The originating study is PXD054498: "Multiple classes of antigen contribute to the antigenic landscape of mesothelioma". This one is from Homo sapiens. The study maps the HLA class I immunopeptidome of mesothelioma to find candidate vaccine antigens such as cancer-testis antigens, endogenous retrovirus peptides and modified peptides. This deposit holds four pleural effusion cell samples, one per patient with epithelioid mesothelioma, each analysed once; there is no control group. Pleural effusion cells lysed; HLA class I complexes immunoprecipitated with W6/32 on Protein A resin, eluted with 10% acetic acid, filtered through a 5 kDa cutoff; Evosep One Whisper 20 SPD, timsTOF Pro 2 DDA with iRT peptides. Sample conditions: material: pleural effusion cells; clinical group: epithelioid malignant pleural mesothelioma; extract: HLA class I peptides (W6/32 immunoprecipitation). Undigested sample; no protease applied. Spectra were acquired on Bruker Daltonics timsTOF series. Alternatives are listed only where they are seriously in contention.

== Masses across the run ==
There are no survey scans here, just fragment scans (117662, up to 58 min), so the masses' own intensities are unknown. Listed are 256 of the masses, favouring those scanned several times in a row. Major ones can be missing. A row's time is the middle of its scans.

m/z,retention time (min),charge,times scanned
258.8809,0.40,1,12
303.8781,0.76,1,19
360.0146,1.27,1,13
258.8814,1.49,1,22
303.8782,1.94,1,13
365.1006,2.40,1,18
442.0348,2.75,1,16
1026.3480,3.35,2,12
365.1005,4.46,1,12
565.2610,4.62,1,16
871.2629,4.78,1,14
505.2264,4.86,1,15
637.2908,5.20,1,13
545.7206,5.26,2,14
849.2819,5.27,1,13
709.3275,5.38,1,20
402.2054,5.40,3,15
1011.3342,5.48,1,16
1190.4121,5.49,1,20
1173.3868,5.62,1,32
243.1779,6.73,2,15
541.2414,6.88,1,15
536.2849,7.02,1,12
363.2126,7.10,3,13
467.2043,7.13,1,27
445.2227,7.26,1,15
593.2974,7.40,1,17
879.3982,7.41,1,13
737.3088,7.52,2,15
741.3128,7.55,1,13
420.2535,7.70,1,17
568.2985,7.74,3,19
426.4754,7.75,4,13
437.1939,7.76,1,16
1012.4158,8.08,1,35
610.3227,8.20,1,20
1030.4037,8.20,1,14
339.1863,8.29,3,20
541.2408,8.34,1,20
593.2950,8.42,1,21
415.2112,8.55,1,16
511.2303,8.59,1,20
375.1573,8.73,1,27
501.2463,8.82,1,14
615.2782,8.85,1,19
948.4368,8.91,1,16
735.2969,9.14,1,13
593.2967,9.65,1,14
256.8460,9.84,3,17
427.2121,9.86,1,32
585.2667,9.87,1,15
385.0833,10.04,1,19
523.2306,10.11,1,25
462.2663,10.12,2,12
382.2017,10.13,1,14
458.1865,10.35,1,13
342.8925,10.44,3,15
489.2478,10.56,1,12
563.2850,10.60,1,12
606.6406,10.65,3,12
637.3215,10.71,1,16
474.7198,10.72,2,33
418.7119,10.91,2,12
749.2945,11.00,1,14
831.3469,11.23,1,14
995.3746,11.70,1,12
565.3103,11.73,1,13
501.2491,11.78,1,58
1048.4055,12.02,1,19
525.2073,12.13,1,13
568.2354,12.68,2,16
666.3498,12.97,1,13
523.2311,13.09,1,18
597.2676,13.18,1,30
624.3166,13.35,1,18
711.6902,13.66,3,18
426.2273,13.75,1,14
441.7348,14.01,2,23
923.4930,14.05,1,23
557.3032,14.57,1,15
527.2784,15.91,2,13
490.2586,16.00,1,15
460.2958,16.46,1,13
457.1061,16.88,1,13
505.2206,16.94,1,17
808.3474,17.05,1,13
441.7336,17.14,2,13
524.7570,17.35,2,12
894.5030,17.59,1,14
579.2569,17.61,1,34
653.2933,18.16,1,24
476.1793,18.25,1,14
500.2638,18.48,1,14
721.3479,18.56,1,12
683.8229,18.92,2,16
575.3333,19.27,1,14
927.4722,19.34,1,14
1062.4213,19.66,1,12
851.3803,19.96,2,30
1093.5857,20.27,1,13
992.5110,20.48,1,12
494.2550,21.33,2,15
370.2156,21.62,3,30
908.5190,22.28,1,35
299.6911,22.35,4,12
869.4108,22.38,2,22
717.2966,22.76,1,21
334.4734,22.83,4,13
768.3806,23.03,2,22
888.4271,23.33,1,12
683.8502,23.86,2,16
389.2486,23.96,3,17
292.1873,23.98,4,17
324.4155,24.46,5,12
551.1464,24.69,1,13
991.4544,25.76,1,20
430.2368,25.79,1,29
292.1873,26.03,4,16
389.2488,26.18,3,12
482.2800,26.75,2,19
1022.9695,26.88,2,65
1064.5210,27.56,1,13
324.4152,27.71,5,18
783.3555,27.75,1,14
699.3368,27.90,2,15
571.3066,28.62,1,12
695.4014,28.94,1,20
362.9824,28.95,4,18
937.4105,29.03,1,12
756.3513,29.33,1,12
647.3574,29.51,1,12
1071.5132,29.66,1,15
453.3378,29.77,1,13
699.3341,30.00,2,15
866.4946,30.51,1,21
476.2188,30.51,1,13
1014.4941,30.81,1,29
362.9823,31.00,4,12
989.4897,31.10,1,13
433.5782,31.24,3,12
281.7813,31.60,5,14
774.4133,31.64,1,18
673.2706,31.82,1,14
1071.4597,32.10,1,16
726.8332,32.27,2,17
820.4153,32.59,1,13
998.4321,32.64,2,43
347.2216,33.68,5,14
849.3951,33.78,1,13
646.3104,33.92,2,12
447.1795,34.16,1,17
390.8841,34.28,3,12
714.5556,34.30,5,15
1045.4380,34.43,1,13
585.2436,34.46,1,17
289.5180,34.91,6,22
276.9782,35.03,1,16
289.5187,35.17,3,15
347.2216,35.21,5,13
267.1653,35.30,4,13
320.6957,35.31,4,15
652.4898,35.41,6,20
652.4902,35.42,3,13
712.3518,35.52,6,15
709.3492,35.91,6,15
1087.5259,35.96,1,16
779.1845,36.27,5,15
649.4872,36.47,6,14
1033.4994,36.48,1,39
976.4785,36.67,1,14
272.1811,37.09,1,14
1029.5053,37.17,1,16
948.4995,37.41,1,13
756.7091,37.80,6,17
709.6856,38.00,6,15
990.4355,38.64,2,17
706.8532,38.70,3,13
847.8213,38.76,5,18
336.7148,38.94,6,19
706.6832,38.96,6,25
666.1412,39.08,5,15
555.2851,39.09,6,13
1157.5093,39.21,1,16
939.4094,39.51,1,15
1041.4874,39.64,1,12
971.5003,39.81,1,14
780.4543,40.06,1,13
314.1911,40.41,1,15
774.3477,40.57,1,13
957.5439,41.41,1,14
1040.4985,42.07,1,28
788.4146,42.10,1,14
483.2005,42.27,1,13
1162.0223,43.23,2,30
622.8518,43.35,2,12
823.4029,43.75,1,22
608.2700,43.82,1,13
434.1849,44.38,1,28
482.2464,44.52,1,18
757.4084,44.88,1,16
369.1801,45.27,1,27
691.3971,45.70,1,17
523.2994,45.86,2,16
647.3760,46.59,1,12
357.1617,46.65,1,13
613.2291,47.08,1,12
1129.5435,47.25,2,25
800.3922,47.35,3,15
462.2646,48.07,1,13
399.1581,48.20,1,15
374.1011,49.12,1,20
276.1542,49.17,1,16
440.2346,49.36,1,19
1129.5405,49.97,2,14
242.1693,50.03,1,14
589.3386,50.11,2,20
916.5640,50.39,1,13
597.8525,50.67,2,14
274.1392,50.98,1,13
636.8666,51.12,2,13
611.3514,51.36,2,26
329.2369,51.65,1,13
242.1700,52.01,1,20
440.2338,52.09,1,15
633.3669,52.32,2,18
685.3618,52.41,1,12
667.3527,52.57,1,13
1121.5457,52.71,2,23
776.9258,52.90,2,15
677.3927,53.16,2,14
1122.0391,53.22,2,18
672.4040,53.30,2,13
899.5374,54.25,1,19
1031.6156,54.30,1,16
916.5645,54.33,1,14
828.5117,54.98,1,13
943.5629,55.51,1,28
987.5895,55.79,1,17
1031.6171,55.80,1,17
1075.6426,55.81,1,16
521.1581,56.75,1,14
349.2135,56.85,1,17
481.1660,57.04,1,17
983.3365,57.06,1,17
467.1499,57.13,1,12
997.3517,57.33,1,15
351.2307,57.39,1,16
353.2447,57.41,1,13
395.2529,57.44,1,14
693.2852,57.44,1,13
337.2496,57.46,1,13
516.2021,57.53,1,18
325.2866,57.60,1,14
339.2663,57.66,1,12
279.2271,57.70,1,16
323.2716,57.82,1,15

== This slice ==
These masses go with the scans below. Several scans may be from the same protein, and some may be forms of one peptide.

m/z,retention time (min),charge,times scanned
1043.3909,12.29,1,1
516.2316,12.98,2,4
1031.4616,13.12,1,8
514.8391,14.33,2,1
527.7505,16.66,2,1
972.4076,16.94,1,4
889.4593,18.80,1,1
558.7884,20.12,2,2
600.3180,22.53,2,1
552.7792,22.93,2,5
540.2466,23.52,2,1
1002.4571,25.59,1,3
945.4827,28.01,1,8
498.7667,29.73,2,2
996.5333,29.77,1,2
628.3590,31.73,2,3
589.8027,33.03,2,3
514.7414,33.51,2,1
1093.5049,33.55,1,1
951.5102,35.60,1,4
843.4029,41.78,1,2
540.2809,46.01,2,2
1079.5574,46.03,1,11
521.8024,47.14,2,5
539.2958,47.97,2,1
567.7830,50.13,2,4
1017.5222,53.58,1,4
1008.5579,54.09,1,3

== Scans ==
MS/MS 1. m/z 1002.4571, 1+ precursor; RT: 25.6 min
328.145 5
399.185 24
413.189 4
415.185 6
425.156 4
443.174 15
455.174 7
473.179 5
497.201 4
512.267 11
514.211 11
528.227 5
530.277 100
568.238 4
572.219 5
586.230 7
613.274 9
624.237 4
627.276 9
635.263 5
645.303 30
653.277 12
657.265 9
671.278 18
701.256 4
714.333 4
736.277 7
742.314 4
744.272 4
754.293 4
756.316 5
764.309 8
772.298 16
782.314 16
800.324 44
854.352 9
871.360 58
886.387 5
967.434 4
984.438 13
Top hit: EEVDPTEAL, 99%
Protein: Protein mono-ADP-ribosyltransferase PARP10 (PARP10, Q53GL7)
Peak annotations: 530.277 = y5; 645.303 = y6; 473.179 = b4; 671.278 = b6; 800.324 = b7; 871.360 = b8; 512.267 = y5-H2O; 455.174 = b4-H2O; 653.277 = b6-H2O; 782.314 = b7-H2O; 984.438 = precursor-H2O; 328.145 = internal PTE; 399.185 = internal PTEA; 443.174 = internal DPTE

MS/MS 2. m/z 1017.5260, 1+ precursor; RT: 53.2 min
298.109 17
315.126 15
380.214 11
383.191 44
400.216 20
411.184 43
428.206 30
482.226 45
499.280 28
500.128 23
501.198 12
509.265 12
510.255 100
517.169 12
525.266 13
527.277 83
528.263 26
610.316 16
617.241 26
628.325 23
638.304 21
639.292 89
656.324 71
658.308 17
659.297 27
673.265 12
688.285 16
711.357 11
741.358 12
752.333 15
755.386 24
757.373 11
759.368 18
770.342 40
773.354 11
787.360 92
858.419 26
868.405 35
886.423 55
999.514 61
Top hit: QEGLVEMVL, 95%
Protein: Protein mono-ADP-ribosyltransferase PARP10 (PARP10, Q53GL7)
Peak annotations: 315.126 = b3; 428.206 = b4; 527.277 = b5; 656.324 = b6; 787.360 = b7; 886.423 = b8; 411.184 = b4-NH3; 509.265 = b5-H2O; 510.255 = b5-NH3; 638.304 = b6-H2O; 639.292 = b6-NH3; 770.342 = b7-NH3; 868.405 = b8-H2O; 400.216 = a4; 499.280 = a5; 628.325 = a6; 759.368 = a7; 858.419 = a8; 999.514 = precursor-H2O

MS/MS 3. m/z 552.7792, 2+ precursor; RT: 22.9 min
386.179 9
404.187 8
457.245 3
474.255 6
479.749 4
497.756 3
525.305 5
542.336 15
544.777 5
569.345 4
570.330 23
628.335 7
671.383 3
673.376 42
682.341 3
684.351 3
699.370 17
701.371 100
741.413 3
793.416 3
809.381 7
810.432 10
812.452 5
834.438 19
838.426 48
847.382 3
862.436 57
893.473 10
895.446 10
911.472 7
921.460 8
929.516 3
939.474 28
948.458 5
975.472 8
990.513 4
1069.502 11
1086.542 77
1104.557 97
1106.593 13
Top hit: RTAAGLMHTF, 99%
Protein: Selenide, water dikinase 1 (SEPHS1, P49903) (or a close relative)
Peak annotations: 404.187 = y3; 948.458 = y9; 457.245 = b5; 570.330 = b6; 701.371 = b7; 838.426 = b8; 939.474 = b9; 386.179 = y3-H2O; 684.351 = b7-NH3; 921.460 = b9-H2O; 542.336 = a6; 673.376 = a7; 810.432 = a8; 911.472 = a9; 1104.557 = precursor

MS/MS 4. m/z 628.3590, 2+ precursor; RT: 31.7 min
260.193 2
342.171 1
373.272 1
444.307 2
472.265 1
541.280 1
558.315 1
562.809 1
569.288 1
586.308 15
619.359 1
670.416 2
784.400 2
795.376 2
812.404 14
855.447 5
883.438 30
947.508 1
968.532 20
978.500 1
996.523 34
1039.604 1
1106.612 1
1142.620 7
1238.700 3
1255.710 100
Top hit: RLMANPEALKI, 99%
Protein: Guanylate-binding protein 1 (GBP1, P32455)
Peak annotations: 260.193 = y2; 373.272 = y3; 444.307 = y4; 670.416 = y6; 472.265 = b4; 586.308 = b5; 812.404 = b7; 883.438 = b8; 996.523 = b9; 562.809 = b10^2; 968.532 = y9-H2O; 569.288 = b5-NH3; 795.376 = b7-NH3; 978.500 = b9-H2O; 1106.612 = b10-H2O; 558.315 = a5; 784.400 = a7; 855.447 = a8; 619.359 = precursor-H2O^2; 1255.710 = precursor

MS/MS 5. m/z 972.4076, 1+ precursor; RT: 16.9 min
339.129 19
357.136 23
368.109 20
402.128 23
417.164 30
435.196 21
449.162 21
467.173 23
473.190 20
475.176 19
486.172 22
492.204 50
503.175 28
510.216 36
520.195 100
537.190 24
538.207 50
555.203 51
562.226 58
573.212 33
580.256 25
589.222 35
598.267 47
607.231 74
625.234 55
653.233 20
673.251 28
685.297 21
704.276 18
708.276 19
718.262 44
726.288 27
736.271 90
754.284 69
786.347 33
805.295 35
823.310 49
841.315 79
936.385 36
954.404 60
Top hit: GETSYSESL, 99%
Protein: Melanotransferrin (MELTF, P08582)
Peak annotations: 435.196 = y4; 598.267 = y5; 685.297 = y6; 786.347 = y7; 538.207 = b5; 625.234 = b6; 754.284 = b7; 841.315 = b8; 580.256 = y5-H2O; 357.136 = b4-H2O; 520.195 = b5-H2O; 607.231 = b6-H2O; 736.271 = b7-H2O; 823.310 = b8-H2O; 510.216 = a5; 726.288 = a7; 954.404 = precursor-H2O; 467.173 = internal SYSE

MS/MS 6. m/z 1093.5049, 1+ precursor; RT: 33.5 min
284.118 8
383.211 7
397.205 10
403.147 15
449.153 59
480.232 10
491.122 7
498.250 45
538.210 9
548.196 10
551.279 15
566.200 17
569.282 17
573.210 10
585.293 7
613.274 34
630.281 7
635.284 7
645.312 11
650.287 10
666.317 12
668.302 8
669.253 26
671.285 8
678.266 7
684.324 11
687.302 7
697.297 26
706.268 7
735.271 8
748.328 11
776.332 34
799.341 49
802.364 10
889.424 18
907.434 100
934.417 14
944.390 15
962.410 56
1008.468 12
Top hit: GEPITADDYL, 99%
Protein: Guanylate-binding protein 2 (GBP2, P32456)
Peak annotations: 697.297 = y6; 907.434 = y8; 284.118 = b3; 397.205 = b4; 498.250 = b5; 569.282 = b6; 684.324 = b7; 799.341 = b8; 962.410 = b9; 889.424 = y8-H2O; 480.232 = b5-H2O; 551.279 = b6-H2O; 666.317 = b7-H2O; 944.390 = b9-H2O; 934.417 = a9; 403.147 = internal TADD; 613.274 = internal PITADD

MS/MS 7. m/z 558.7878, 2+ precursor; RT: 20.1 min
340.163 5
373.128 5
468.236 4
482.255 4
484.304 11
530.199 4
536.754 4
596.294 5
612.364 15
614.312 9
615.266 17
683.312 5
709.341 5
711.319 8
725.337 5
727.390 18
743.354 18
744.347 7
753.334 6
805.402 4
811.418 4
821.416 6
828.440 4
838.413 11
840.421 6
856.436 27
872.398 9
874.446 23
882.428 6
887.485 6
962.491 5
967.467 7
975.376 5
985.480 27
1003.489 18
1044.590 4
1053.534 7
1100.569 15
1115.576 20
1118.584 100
Top hit: LEKLQDEEL, 70% / ELKDQIEEL, 30%
Different peptides fit this precursor.
Protein: Guanylate-binding protein 1 (GBP1, P32455) (or a close relative), if the peptide is right
Peak annotations, assuming the first: 874.446 = y7; 1003.489 = y8; 484.304 = b4; 612.364 = b5; 727.390 = b6; 856.436 = b7; 985.480 = b8; 615.266 = y5-H2O; 838.413 = b7-H2O; 967.467 = b8-H2O; 828.440 = a7; 373.128 = internal QDE

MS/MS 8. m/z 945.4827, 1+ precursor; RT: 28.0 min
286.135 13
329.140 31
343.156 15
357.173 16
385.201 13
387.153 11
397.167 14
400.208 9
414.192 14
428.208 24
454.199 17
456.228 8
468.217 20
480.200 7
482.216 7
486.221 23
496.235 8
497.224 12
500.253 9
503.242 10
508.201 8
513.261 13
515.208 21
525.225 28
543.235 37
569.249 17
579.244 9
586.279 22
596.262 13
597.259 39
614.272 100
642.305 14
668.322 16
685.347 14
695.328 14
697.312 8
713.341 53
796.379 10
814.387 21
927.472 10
Top hit: AEQVDAVTL, 99%
Protein: Melanotransferrin (MELTF, P08582)
Peak annotations: 329.140 = b3; 428.208 = b4; 543.235 = b5; 614.272 = b6; 713.341 = b7; 814.387 = b8; 525.225 = b5-H2O; 596.262 = b6-H2O; 695.328 = b7-H2O; 796.379 = b8-H2O; 586.279 = a6; 685.347 = a7; 927.472 = precursor-H2O; 286.135 = internal VDA; 343.156 = internal QVD; 357.173 = internal EQV; 385.201 = internal VDAV; 414.192 = internal QVDA

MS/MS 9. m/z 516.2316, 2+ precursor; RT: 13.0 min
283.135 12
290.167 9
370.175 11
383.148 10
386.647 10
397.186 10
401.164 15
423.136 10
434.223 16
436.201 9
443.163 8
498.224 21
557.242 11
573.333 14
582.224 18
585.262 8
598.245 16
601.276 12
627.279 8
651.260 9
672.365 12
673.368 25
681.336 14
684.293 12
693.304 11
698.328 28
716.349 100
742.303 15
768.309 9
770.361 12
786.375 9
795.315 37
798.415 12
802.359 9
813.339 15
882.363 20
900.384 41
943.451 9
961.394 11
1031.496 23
Top hit: GEEPGQSGASL, 99%
Protein: Protein mono-ADP-ribosyltransferase PARP10 (PARP10, Q53GL7)
Peak annotations: 290.167 = y3; 434.223 = y5; 716.349 = y8; 598.245 = b6; 742.303 = b8; 813.339 = b9; 900.384 = b10; 601.276 = y7-H2O; 698.328 = y8-H2O; 795.315 = b9-H2O; 882.363 = b10-H2O; 283.135 = internal PGQ; 370.175 = internal PGQS; 498.224 = internal PGQSGA

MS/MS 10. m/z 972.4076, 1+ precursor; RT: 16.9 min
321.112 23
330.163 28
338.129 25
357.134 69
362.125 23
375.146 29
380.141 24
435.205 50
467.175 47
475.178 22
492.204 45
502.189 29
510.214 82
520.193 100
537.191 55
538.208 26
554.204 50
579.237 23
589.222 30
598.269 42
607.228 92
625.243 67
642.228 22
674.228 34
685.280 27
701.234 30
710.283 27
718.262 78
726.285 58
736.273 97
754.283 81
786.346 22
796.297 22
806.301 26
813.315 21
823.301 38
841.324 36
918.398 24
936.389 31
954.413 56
Same precursor as scan 5 and at about the same time. Recurring here: scan 5's b5, b6, b7, b8, y4, y5 and y7.
Top hit: GETSYSESL, 99%
Protein: Melanotransferrin (MELTF, P08582)
Peak annotations: 435.205 = y4; 598.269 = y5; 786.346 = y7; 375.146 = b4; 538.208 = b5; 625.243 = b6; 754.283 = b7; 841.324 = b8; 330.163 = y3-H2O; 357.134 = b4-H2O; 520.193 = b5-H2O; 607.228 = b6-H2O; 736.273 = b7-H2O; 823.301 = b8-H2O; 510.214 = a5; 726.285 = a7; 813.315 = a8; 954.413 = precursor-H2O; 338.129 = internal SYS; 380.141 = internal YSE; 467.175 = internal SYSE

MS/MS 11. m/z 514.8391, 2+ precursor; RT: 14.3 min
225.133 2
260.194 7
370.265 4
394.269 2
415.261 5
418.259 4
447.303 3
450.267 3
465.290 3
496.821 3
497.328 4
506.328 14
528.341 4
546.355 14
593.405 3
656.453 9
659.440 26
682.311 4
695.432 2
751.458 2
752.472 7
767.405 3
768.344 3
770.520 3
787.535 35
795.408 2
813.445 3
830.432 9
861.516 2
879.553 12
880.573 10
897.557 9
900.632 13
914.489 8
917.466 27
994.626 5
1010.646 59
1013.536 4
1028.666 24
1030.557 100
Top hit: QLKLKTGKL, 99%
Protein: Cathepsin S (CTSS, P25774)
Peak annotations: 260.194 = y2; 418.259 = y4; 546.355 = y5; 659.440 = y6; 787.535 = y7; 394.269 = y7^2; 900.632 = y8; 897.557 = b8; 528.341 = y5-H2O; 770.520 = y7-NH3; 593.405 = b5-H2O; 695.432 = b6-NH3; 751.458 = b7-H2O; 752.472 = b7-NH3; 879.553 = b8-H2O; 880.573 = b8-NH3; 506.328 = precursor-NH3^2; 1028.666 = precursor; 415.261 = internal KTGK

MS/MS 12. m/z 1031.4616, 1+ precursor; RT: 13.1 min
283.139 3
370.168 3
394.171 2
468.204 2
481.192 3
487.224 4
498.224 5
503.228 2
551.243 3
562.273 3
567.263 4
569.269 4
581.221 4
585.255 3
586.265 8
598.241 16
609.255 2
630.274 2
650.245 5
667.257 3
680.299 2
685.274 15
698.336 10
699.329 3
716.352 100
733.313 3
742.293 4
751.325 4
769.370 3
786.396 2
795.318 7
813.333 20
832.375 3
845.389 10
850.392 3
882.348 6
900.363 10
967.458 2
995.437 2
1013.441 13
Same neutral mass as scan 9, at another charge and at about the same time. The peaks in common include that scan's b6, b8, b9, b10 and y8.
Top hit: GEEPGQSGASL, 99%
Protein: Protein mono-ADP-ribosyltransferase PARP10 (PARP10, Q53GL7)
Peak annotations: 562.273 = y6; 716.352 = y8; 845.389 = y9; 598.241 = b6; 685.274 = b7; 742.293 = b8; 813.333 = b9; 900.363 = b10; 698.336 = y8-H2O; 699.329 = y8-NH3; 581.221 = b6-NH3; 667.257 = b7-H2O; 795.318 = b9-H2O; 882.348 = b10-H2O; 1013.441 = precursor-H2O; 283.139 = internal PGQ; 370.168 = internal PGQS; 498.224 = internal PGQSGA

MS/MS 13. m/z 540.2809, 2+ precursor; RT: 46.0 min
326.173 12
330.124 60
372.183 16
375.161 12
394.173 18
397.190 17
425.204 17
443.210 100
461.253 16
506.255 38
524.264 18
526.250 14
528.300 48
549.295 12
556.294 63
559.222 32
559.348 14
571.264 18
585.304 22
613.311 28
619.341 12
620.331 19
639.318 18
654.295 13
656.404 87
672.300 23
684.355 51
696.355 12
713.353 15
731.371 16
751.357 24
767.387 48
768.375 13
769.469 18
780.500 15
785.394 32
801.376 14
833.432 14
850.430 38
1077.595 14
Top hit: AEEILQTYL, 99%
Protein: Guanylate-binding protein 1 (GBP1, P32455) (or a close relative)
Peak annotations: 524.264 = y4; 330.124 = b3; 443.210 = b4; 556.294 = b5; 684.355 = b6; 785.394 = b7; 506.255 = y4-H2O; 619.341 = y5-H2O; 620.331 = y5-NH3; 425.204 = b4-H2O; 767.387 = b7-H2O; 768.375 = b7-NH3; 528.300 = a5

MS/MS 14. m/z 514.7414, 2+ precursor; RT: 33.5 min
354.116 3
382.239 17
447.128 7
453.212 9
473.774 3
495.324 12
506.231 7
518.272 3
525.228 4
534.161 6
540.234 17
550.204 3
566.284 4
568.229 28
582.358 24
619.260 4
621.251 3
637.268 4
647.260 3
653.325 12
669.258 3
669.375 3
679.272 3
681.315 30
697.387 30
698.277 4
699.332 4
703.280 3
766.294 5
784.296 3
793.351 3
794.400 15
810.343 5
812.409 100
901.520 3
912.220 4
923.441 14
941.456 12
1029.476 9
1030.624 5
Top hit: SEDDSLHLL, 99%
Protein: Periodic tryptophan protein 2 homolog (PWP2, Q15269)
Peak annotations: 382.239 = y3; 495.324 = y4; 582.358 = y5; 697.387 = y6; 812.409 = y7; 941.456 = y8; 447.128 = b4; 534.161 = b5; 647.260 = b6; 784.296 = b7; 794.400 = y7-H2O; 923.441 = y8-H2O; 766.294 = b7-H2O; 619.260 = a6; 506.231 = precursor-NH3^2; 453.212 = internal DSLH

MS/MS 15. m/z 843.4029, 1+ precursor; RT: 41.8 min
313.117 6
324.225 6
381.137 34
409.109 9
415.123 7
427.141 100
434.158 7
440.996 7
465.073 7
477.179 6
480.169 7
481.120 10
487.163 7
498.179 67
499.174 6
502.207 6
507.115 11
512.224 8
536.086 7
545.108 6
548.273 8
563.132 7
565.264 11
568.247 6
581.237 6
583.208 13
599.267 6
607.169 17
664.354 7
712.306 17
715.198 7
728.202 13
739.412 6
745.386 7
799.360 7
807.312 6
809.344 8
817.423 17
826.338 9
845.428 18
Top hit: (pyro)-QEADAITL, 80% / something else, 20%
Protein: Melanotransferrin (MELTF, P08582), if the peptide is right
Peak annotations: 427.141 = b4; 498.179 = b5; 712.306 = b7; 480.169 = b5-H2O; 499.174 = b5 M+1

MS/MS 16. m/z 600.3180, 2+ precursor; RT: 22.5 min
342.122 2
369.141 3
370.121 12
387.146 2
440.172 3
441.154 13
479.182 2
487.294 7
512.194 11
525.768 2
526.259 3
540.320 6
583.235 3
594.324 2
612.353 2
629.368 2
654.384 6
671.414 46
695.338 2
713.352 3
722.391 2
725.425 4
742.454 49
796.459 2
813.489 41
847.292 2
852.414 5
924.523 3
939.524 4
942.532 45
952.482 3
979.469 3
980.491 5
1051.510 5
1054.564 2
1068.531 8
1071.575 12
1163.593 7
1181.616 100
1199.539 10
Top hit: QEEAAALRQAL, 99%
Protein: Protein mono-ADP-ribosyltransferase PARP10 (PARP10, Q53GL7)
Peak annotations: 487.294 = y4; 671.414 = y6; 742.454 = y7; 813.489 = y8; 942.532 = y9; 1071.575 = y10; 387.146 = b3; 713.352 = b7; 1068.531 = b10; 654.384 = y6-NH3; 725.425 = y7-NH3; 796.459 = y8-NH3; 924.523 = y9-H2O; 369.141 = b3-H2O; 370.121 = b3-NH3; 440.172 = b4-H2O; 441.154 = b4-NH3; 512.194 = b5-NH3; 583.235 = b6-NH3; 695.338 = b7-H2O; 852.414 = b8-NH3; 1051.510 = b10-NH3; 525.768 = b10-H2O^2; 526.259 = b10-NH3^2

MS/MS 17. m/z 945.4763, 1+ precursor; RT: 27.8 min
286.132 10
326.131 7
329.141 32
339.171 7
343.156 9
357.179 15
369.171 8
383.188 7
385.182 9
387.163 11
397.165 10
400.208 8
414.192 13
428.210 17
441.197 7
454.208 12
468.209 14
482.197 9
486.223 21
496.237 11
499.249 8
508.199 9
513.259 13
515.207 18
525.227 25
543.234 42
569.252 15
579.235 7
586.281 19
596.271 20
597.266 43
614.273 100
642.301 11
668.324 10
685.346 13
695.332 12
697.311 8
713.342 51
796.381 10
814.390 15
Same precursor as scan 8 and at about the same time. Recurring here: scan 8's b3, b4, b5, b6, b7 and b8.
Top hit: AEQVDAVTL, 99%
Protein: Melanotransferrin (MELTF, P08582)
Peak annotations: 329.141 = b3; 428.210 = b4; 543.234 = b5; 614.273 = b6; 713.342 = b7; 814.390 = b8; 525.227 = b5-H2O; 596.271 = b6-H2O; 695.332 = b7-H2O; 796.381 = b8-H2O; 586.281 = a6; 685.346 = a7; 286.132 = internal VDA; 343.156 = internal QVD; 357.179 = internal EQV; 414.192 = internal QVDA

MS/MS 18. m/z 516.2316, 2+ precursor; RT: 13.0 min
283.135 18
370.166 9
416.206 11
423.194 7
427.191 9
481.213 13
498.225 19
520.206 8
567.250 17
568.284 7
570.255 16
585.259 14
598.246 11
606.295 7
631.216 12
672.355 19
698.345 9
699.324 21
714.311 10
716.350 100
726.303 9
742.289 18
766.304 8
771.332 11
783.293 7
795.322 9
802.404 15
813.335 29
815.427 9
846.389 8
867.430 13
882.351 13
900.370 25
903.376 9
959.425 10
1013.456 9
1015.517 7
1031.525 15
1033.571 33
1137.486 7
The same precursor as scan 9 and at about the same time. The peaks in common include that scan's b6, b8, b9, b10 and y8.
Top hit: GEEPGQSGASL, 99%
Protein: Protein mono-ADP-ribosyltransferase PARP10 (PARP10, Q53GL7)
Peak annotations: 716.350 = y8; 598.246 = b6; 742.289 = b8; 813.335 = b9; 900.370 = b10; 416.206 = y5-H2O; 698.345 = y8-H2O; 699.324 = y8-NH3; 795.322 = b9-H2O; 882.351 = b10-H2O; 570.255 = a6; 714.311 = a8; 283.135 = internal PGQ; 370.166 = internal PGQS; 427.191 = internal PGQSG; 498.225 = internal PGQSGA

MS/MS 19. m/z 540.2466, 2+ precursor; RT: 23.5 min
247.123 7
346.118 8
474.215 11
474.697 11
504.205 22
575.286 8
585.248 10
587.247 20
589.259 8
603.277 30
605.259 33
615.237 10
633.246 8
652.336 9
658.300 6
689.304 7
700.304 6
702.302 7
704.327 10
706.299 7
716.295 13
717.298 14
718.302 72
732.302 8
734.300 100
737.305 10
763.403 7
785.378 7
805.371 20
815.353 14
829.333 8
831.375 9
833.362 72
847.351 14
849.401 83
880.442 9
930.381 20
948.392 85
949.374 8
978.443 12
Top hit: TEDKMEVDL, 99%
Protein: Serine/threonine-protein phosphatase 6 regulatory subunit 3 (PPP6R3, Q5H9R7)
Peak annotations: 247.123 = y2; 849.401 = y7; 978.443 = y8; 346.118 = b3; 474.215 = b4; 605.259 = b5; 734.300 = b6; 833.362 = b7; 948.392 = b8; 474.697 = b8^2; 831.375 = y7-H2O; 587.247 = b5-H2O; 716.295 = b6-H2O; 815.353 = b7-H2O; 930.381 = b8-H2O; 706.299 = a6; 805.371 = a7; 504.205 = internal EDKM

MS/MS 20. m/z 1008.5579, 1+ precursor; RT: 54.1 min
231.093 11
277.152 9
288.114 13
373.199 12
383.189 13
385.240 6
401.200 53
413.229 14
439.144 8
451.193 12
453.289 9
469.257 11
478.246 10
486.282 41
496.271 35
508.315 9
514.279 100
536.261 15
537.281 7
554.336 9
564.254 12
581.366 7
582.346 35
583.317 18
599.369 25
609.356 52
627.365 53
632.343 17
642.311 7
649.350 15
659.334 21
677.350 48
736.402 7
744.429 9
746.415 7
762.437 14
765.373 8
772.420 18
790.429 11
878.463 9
Top hit: TEGLLIYSL, 99%
Protein: Periodic tryptophan protein 2 homolog (PWP2, Q15269)
Peak annotations: 231.093 = b2; 288.114 = b3; 401.200 = b4; 514.279 = b5; 627.365 = b6; 790.429 = b7; 383.189 = b4-H2O; 496.271 = b5-H2O; 609.356 = b6-H2O; 772.420 = b7-H2O; 373.199 = a4; 486.282 = a5; 599.369 = a6; 762.437 = a7; 277.152 = internal IY; 413.229 = internal EGLL

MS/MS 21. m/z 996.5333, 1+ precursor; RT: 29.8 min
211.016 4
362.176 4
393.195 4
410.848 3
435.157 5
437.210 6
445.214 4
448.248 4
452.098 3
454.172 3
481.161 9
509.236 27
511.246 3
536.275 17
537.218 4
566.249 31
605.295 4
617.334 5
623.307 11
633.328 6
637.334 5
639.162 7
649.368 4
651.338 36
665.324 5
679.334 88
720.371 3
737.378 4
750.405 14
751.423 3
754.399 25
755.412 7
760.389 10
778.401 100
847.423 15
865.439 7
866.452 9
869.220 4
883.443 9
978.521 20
Top hit: LEHEGLVSL, 99%
Protein: Protein mono-ADP-ribosyltransferase PARP10 (PARP10, Q53GL7)
Peak annotations: 617.334 = y6; 754.399 = y7; 883.443 = y8; 509.236 = b4; 566.249 = b5; 679.334 = b6; 778.401 = b7; 865.439 = b8; 760.389 = b7-H2O; 847.423 = b8-H2O; 651.338 = a6; 750.405 = a7; 978.521 = precursor-H2O; 437.210 = internal HEGL; 755.412 = y7 M+1

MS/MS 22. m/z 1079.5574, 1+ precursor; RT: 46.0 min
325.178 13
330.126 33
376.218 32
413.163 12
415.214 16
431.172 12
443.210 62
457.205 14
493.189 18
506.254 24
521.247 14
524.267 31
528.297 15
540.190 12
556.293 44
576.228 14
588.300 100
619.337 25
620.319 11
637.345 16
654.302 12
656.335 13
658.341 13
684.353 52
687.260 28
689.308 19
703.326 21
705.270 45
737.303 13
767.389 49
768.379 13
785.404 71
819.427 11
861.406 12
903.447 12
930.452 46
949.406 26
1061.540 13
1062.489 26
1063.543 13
The same neutral mass as scan 13, at another charge and at about the same time. Recurring here: that scan's b3, b4, b5, b6, b7 and y4.
Top hit: AEEILQTYL, 99%
Protein: Guanylate-binding protein 1 (GBP1, P32455) (or a close relative)
Peak annotations: 524.267 = y4; 637.345 = y5; 330.126 = b3; 443.210 = b4; 556.293 = b5; 684.353 = b6; 785.404 = b7; 506.254 = y4-H2O; 619.337 = y5-H2O; 620.319 = y5-NH3; 767.389 = b7-H2O; 768.379 = b7-NH3; 930.452 = b8-H2O; 415.214 = a4; 528.297 = a5; 1061.540 = precursor-H2O
Another precursor seems to contribute: FETDPDPFL, charge 1, m/z 1080.48; its peaks: 376.218 = y3; 493.189 = b4; 588.300 = y5; 703.326 = y6; 705.270 = b6

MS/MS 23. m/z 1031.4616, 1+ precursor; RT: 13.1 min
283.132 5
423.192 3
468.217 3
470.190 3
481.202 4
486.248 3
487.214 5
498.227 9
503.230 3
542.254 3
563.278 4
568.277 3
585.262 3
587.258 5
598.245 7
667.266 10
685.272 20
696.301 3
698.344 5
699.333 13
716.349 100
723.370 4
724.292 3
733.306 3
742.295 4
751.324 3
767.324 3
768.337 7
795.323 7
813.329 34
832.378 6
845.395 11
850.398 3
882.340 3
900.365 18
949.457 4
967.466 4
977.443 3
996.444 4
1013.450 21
Same precursor as scan 12 and at about the same time. The peaks in common include that scan's b6, b7, b8, b9, b10, y8 and y9.
Top hit: GEEPGQSGASL, 99%
Protein: Protein mono-ADP-ribosyltransferase PARP10 (PARP10, Q53GL7)
Peak annotations: 716.349 = y8; 845.395 = y9; 470.190 = b5; 598.245 = b6; 685.272 = b7; 742.295 = b8; 813.329 = b9; 900.365 = b10; 698.344 = y8-H2O; 699.333 = y8-NH3; 667.266 = b7-H2O; 724.292 = b8-H2O; 795.323 = b9-H2O; 882.340 = b10-H2O; 1013.450 = precursor-H2O; 498.227 = internal PGQSGA

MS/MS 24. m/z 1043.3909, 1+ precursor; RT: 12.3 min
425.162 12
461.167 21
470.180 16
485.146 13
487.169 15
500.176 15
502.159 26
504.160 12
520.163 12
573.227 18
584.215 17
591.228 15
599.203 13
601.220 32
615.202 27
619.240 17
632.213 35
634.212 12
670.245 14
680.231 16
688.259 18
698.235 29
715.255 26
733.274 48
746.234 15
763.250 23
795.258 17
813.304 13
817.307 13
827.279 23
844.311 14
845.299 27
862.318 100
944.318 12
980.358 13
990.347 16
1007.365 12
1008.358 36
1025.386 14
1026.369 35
Top hit: VMDDGTNEY, 99%
Protein: Pecanex-like protein 1 (PCNX1, Q96RV3)
Peak annotations: 425.162 = y3; 944.318 = y8; 461.167 = b4; 619.240 = b6; 733.274 = b7; 862.318 = b8; 795.258 = y7-H2O; 500.176 = b5-H2O; 601.220 = b6-H2O; 715.255 = b7-H2O; 844.311 = b8-H2O; 845.299 = b8-NH3; 1025.386 = precursor-H2O; 1026.369 = precursor-NH3

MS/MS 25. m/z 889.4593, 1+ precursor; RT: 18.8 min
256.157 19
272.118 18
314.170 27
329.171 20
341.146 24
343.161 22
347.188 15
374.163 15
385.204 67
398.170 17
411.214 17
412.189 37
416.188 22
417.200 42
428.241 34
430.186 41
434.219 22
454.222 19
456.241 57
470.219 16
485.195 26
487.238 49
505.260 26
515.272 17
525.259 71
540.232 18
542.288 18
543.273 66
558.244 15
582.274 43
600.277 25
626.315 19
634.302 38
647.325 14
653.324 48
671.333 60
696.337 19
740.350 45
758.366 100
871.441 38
Top hit: AAIEASQSL, 99%
Protein: PX domain-containing protein kinase-like protein (PXK, Q7Z7A4)
Peak annotations: 347.188 = y3; 434.219 = y4; 505.260 = y5; 634.302 = y6; 256.157 = b3; 385.204 = b4; 456.241 = b5; 543.273 = b6; 671.333 = b7; 758.366 = b8; 417.200 = y4-NH3; 487.238 = y5-H2O; 525.259 = b6-H2O; 653.324 = b7-H2O; 740.350 = b8-H2O; 428.241 = a5; 515.272 = a6; 871.441 = precursor-H2O; 314.170 = internal AIE; 374.163 = internal ASQS

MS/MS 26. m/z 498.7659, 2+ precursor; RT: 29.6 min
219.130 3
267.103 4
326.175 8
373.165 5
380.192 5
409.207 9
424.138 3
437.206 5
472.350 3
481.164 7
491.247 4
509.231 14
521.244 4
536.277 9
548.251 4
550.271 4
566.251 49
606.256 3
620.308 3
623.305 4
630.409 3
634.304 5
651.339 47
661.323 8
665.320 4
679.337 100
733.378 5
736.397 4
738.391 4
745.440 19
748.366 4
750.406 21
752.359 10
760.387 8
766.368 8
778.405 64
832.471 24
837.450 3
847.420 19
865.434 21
The same neutral mass as scan 21, in a different charge state and at about the same time. Recurring here: scan 21's b4, b5, b6, b7 and b8.
Top hit: LEHEGLVSL, 99%
Protein: Protein mono-ADP-ribosyltransferase PARP10 (PARP10, Q53GL7)
Peak annotations: 219.130 = y2; 380.192 = b3; 509.231 = b4; 566.251 = b5; 679.337 = b6; 778.405 = b7; 865.434 = b8; 736.397 = y7-H2O; 548.251 = b5-H2O; 661.323 = b6-H2O; 760.387 = b7-H2O; 847.420 = b8-H2O; 651.339 = a6; 750.406 = a7; 837.450 = a8; 267.103 = internal EH; 437.206 = internal HEGL

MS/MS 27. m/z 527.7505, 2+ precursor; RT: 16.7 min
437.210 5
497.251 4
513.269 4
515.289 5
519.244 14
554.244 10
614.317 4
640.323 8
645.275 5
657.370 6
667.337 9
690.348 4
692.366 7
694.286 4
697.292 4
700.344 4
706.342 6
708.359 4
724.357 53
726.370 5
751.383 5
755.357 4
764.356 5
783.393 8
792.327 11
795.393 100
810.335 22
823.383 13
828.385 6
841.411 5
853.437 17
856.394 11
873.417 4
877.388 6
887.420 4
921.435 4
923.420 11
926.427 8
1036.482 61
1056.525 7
Top hit: QMAGLRDTY, 99%
Protein: Kinetochore protein Spc25 (SPC25, Q9HBM1)
Peak annotations: 554.244 = y4; 667.337 = y5; 724.357 = y6; 795.393 = y7; 926.427 = y8; 873.417 = b8; 437.210 = b8^2; 706.342 = y6-H2O; 640.323 = b6-NH3; 755.357 = b7-NH3; 856.394 = b8-NH3; 519.244 = precursor-NH3^2

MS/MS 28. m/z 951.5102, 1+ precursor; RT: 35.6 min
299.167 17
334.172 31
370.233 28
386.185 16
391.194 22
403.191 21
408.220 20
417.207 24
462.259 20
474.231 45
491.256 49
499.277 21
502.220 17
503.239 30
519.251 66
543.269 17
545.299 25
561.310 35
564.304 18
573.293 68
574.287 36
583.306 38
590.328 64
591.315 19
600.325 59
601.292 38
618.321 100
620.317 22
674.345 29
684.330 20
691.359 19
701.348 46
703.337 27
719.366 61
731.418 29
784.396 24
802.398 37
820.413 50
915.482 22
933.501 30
Top hit: GYLGQVTTI, 99%
Protein: SUMO-activating enzyme subunit 2 (UBA2, Q9UBT2)
Peak annotations: 731.418 = y7; 334.172 = b3; 391.194 = b4; 519.251 = b5; 618.321 = b6; 719.366 = b7; 820.413 = b8; 502.220 = b5-NH3; 601.292 = b6-NH3; 701.348 = b7-H2O; 802.398 = b8-H2O; 491.256 = a5; 590.328 = a6; 933.501 = precursor-H2O; 299.167 = internal LGQ

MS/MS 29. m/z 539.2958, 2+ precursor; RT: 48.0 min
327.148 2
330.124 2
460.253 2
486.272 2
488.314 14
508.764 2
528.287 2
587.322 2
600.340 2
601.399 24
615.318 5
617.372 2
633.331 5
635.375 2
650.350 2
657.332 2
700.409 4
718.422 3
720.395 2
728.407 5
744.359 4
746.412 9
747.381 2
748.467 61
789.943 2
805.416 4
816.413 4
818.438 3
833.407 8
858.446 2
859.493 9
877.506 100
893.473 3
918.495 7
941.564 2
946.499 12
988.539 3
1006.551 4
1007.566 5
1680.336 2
Top hit: AEEFLRSLL, 99%
Protein: Protein mono-ADP-ribosyltransferase PARP10 (PARP10, Q53GL7)
Peak annotations: 488.314 = y4; 601.399 = y5; 748.467 = y6; 877.506 = y7; 1006.551 = y8; 330.124 = b3; 833.407 = b7; 946.499 = b8; 859.493 = y7-H2O; 988.539 = y8-H2O; 805.416 = a7; 918.495 = a8

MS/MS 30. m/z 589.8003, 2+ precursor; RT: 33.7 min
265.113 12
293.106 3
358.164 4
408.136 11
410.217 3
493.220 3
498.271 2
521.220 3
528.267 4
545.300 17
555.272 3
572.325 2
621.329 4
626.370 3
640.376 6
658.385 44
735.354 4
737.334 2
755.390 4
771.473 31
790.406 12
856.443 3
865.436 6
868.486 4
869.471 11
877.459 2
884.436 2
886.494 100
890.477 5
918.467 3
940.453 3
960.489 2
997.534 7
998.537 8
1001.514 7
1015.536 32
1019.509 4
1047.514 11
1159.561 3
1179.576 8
Top hit: YEDLLRQEL, 99%
Protein: Potassium channel subfamily K member 1 (KCNK1, O00180)
Peak annotations: 545.300 = y4; 658.385 = y5; 771.473 = y6; 886.494 = y7; 1015.536 = y8; 293.106 = b2; 408.136 = b3; 521.220 = b4; 790.406 = b6; 918.467 = b7; 1047.514 = b8; 528.267 = y4-NH3; 640.376 = y5-H2O; 868.486 = y7-H2O; 869.471 = y7-NH3; 997.534 = y8-H2O; 265.113 = a2; 493.220 = a4; 890.477 = a7; 1019.509 = a8; 358.164 = internal EDL; 998.537 = y8-H2O M+1

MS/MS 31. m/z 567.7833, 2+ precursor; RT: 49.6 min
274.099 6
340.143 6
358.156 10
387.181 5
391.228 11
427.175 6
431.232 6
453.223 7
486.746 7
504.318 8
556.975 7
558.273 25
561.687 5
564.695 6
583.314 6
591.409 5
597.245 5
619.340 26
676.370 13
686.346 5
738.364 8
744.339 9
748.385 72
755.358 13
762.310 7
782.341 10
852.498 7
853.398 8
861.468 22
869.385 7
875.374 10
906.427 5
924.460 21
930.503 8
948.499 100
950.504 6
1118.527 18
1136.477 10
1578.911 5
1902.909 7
Top hit: GESLEDLMKL, 99%
Protein: Plastin-2 (LCP1, P13796)
Peak annotations: 391.228 = y3; 504.318 = y4; 619.340 = y5; 748.385 = y6; 861.468 = y7; 431.232 = y7^2; 948.499 = y8; 274.099 = b3; 387.181 = b4; 744.339 = b7; 875.374 = b8; 930.503 = y8-H2O; 340.143 = internal LED-H2O; 358.156 = internal LED

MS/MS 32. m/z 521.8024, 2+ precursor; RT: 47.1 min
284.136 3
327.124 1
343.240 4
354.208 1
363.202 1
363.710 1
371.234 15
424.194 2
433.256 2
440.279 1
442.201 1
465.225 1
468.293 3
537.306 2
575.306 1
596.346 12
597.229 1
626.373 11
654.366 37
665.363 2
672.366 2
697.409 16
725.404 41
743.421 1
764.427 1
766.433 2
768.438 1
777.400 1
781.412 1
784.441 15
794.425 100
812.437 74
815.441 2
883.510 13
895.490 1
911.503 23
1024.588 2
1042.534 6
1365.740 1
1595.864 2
Top hit: RTLPWASVL, 99%
Protein: TBC1 domain family member 10B (TBC1D10B, Q4KMP7)
Peak annotations: 575.306 = y5; 672.366 = y6; 371.234 = b3; 468.293 = b4; 654.366 = b5; 725.404 = b6; 363.202 = b6^2; 812.437 = b7; 911.503 = b8; 354.208 = b3-NH3; 794.425 = b7-H2O; 343.240 = a3; 626.373 = a5; 697.409 = a6; 784.441 = a7; 883.510 = a8; 284.136 = internal PW; 442.201 = internal PWAS

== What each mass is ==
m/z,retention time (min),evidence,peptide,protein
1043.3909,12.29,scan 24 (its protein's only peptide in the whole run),VMDDGTNEY,PCNX1 (rests on one peptide)
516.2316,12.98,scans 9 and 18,GEEPGQSGASL,PARP10
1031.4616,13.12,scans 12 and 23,GEEPGQSGASL,PARP10
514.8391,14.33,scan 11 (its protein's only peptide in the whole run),QLKLKTGKL,CTSS (rests on one peptide)
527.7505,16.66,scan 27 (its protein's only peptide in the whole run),QMAGLRDTY,SPC25 (rests on one peptide)
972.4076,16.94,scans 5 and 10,GETSYSESL,MELTF
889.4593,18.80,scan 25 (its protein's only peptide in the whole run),AAIEASQSL,PXK (rests on one peptide)
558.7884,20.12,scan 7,LEKLQDEEL (uncertain),"GBP1 (or a close relative), if the peptide is right"
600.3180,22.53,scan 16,QEEAAALRQAL,PARP10
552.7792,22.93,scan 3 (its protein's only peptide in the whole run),RTAAGLMHTF,SEPHS1 (or a close relative) (rests on one peptide)
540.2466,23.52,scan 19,TEDKMEVDL,PPP6R3
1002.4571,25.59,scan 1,EEVDPTEAL,PARP10
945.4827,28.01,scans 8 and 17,AEQVDAVTL,MELTF
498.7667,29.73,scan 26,LEHEGLVSL,PARP10
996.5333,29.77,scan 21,LEHEGLVSL,PARP10
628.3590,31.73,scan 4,RLMANPEALKI,GBP1
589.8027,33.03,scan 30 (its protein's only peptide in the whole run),YEDLLRQEL,KCNK1 (rests on one peptide)
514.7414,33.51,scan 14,SEDDSLHLL,PWP2
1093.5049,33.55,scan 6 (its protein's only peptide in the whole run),GEPITADDYL,GBP2 (rests on one peptide)
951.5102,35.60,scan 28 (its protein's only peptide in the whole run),GYLGQVTTI,UBA2 (rests on one peptide)
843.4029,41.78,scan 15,(pyro)-QEADAITL (uncertain),"MELTF, if the peptide is right"
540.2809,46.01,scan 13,AEEILQTYL,GBP1 (or a close relative)
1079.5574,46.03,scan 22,AEEILQTYL,GBP1 (or a close relative)
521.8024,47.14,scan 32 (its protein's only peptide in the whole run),RTLPWASVL,TBC1D10B (rests on one peptide)
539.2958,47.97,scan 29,AEEFLRSLL,PARP10
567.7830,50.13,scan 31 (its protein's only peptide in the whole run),GESLEDLMKL,LCP1 (rests on one peptide)
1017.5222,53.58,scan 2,QEGLVEMVL,PARP10
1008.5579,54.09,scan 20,TEGLLIYSL,PWP2

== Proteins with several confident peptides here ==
- Scans 1, 2, 9, 12, 16, 18, 21, 23, 26 and 29: 6 peptides of Protein mono-ADP-ribosyltransferase PARP10 (PARP10, Q53GL7). These scans cover residues 298-308, 357-365, 440-448, 497-505, 559-567 and 673-683 of its 1025 residues.
- Scans 4, 13 and 22: 2 peptides of Guanylate-binding protein 1 (GBP1, P32455). These scans cover residues 20-30 and 457-465 of its 592 residues. 1 of the peptides could also come from a close relative. Scan 7 may belong here too.
- Scans 5, 8, 10 and 17: 2 peptides of Melanotransferrin (MELTF, P08582). These scans cover residues 177-185 and 412-420 of its 738 residues. Scan 15 may belong here too.
- Scans 14 and 20: 2 peptides of Periodic tryptophan protein 2 homolog (PWP2, Q15269). These scans cover residues 722-730 and 898-906 of its 919 residues.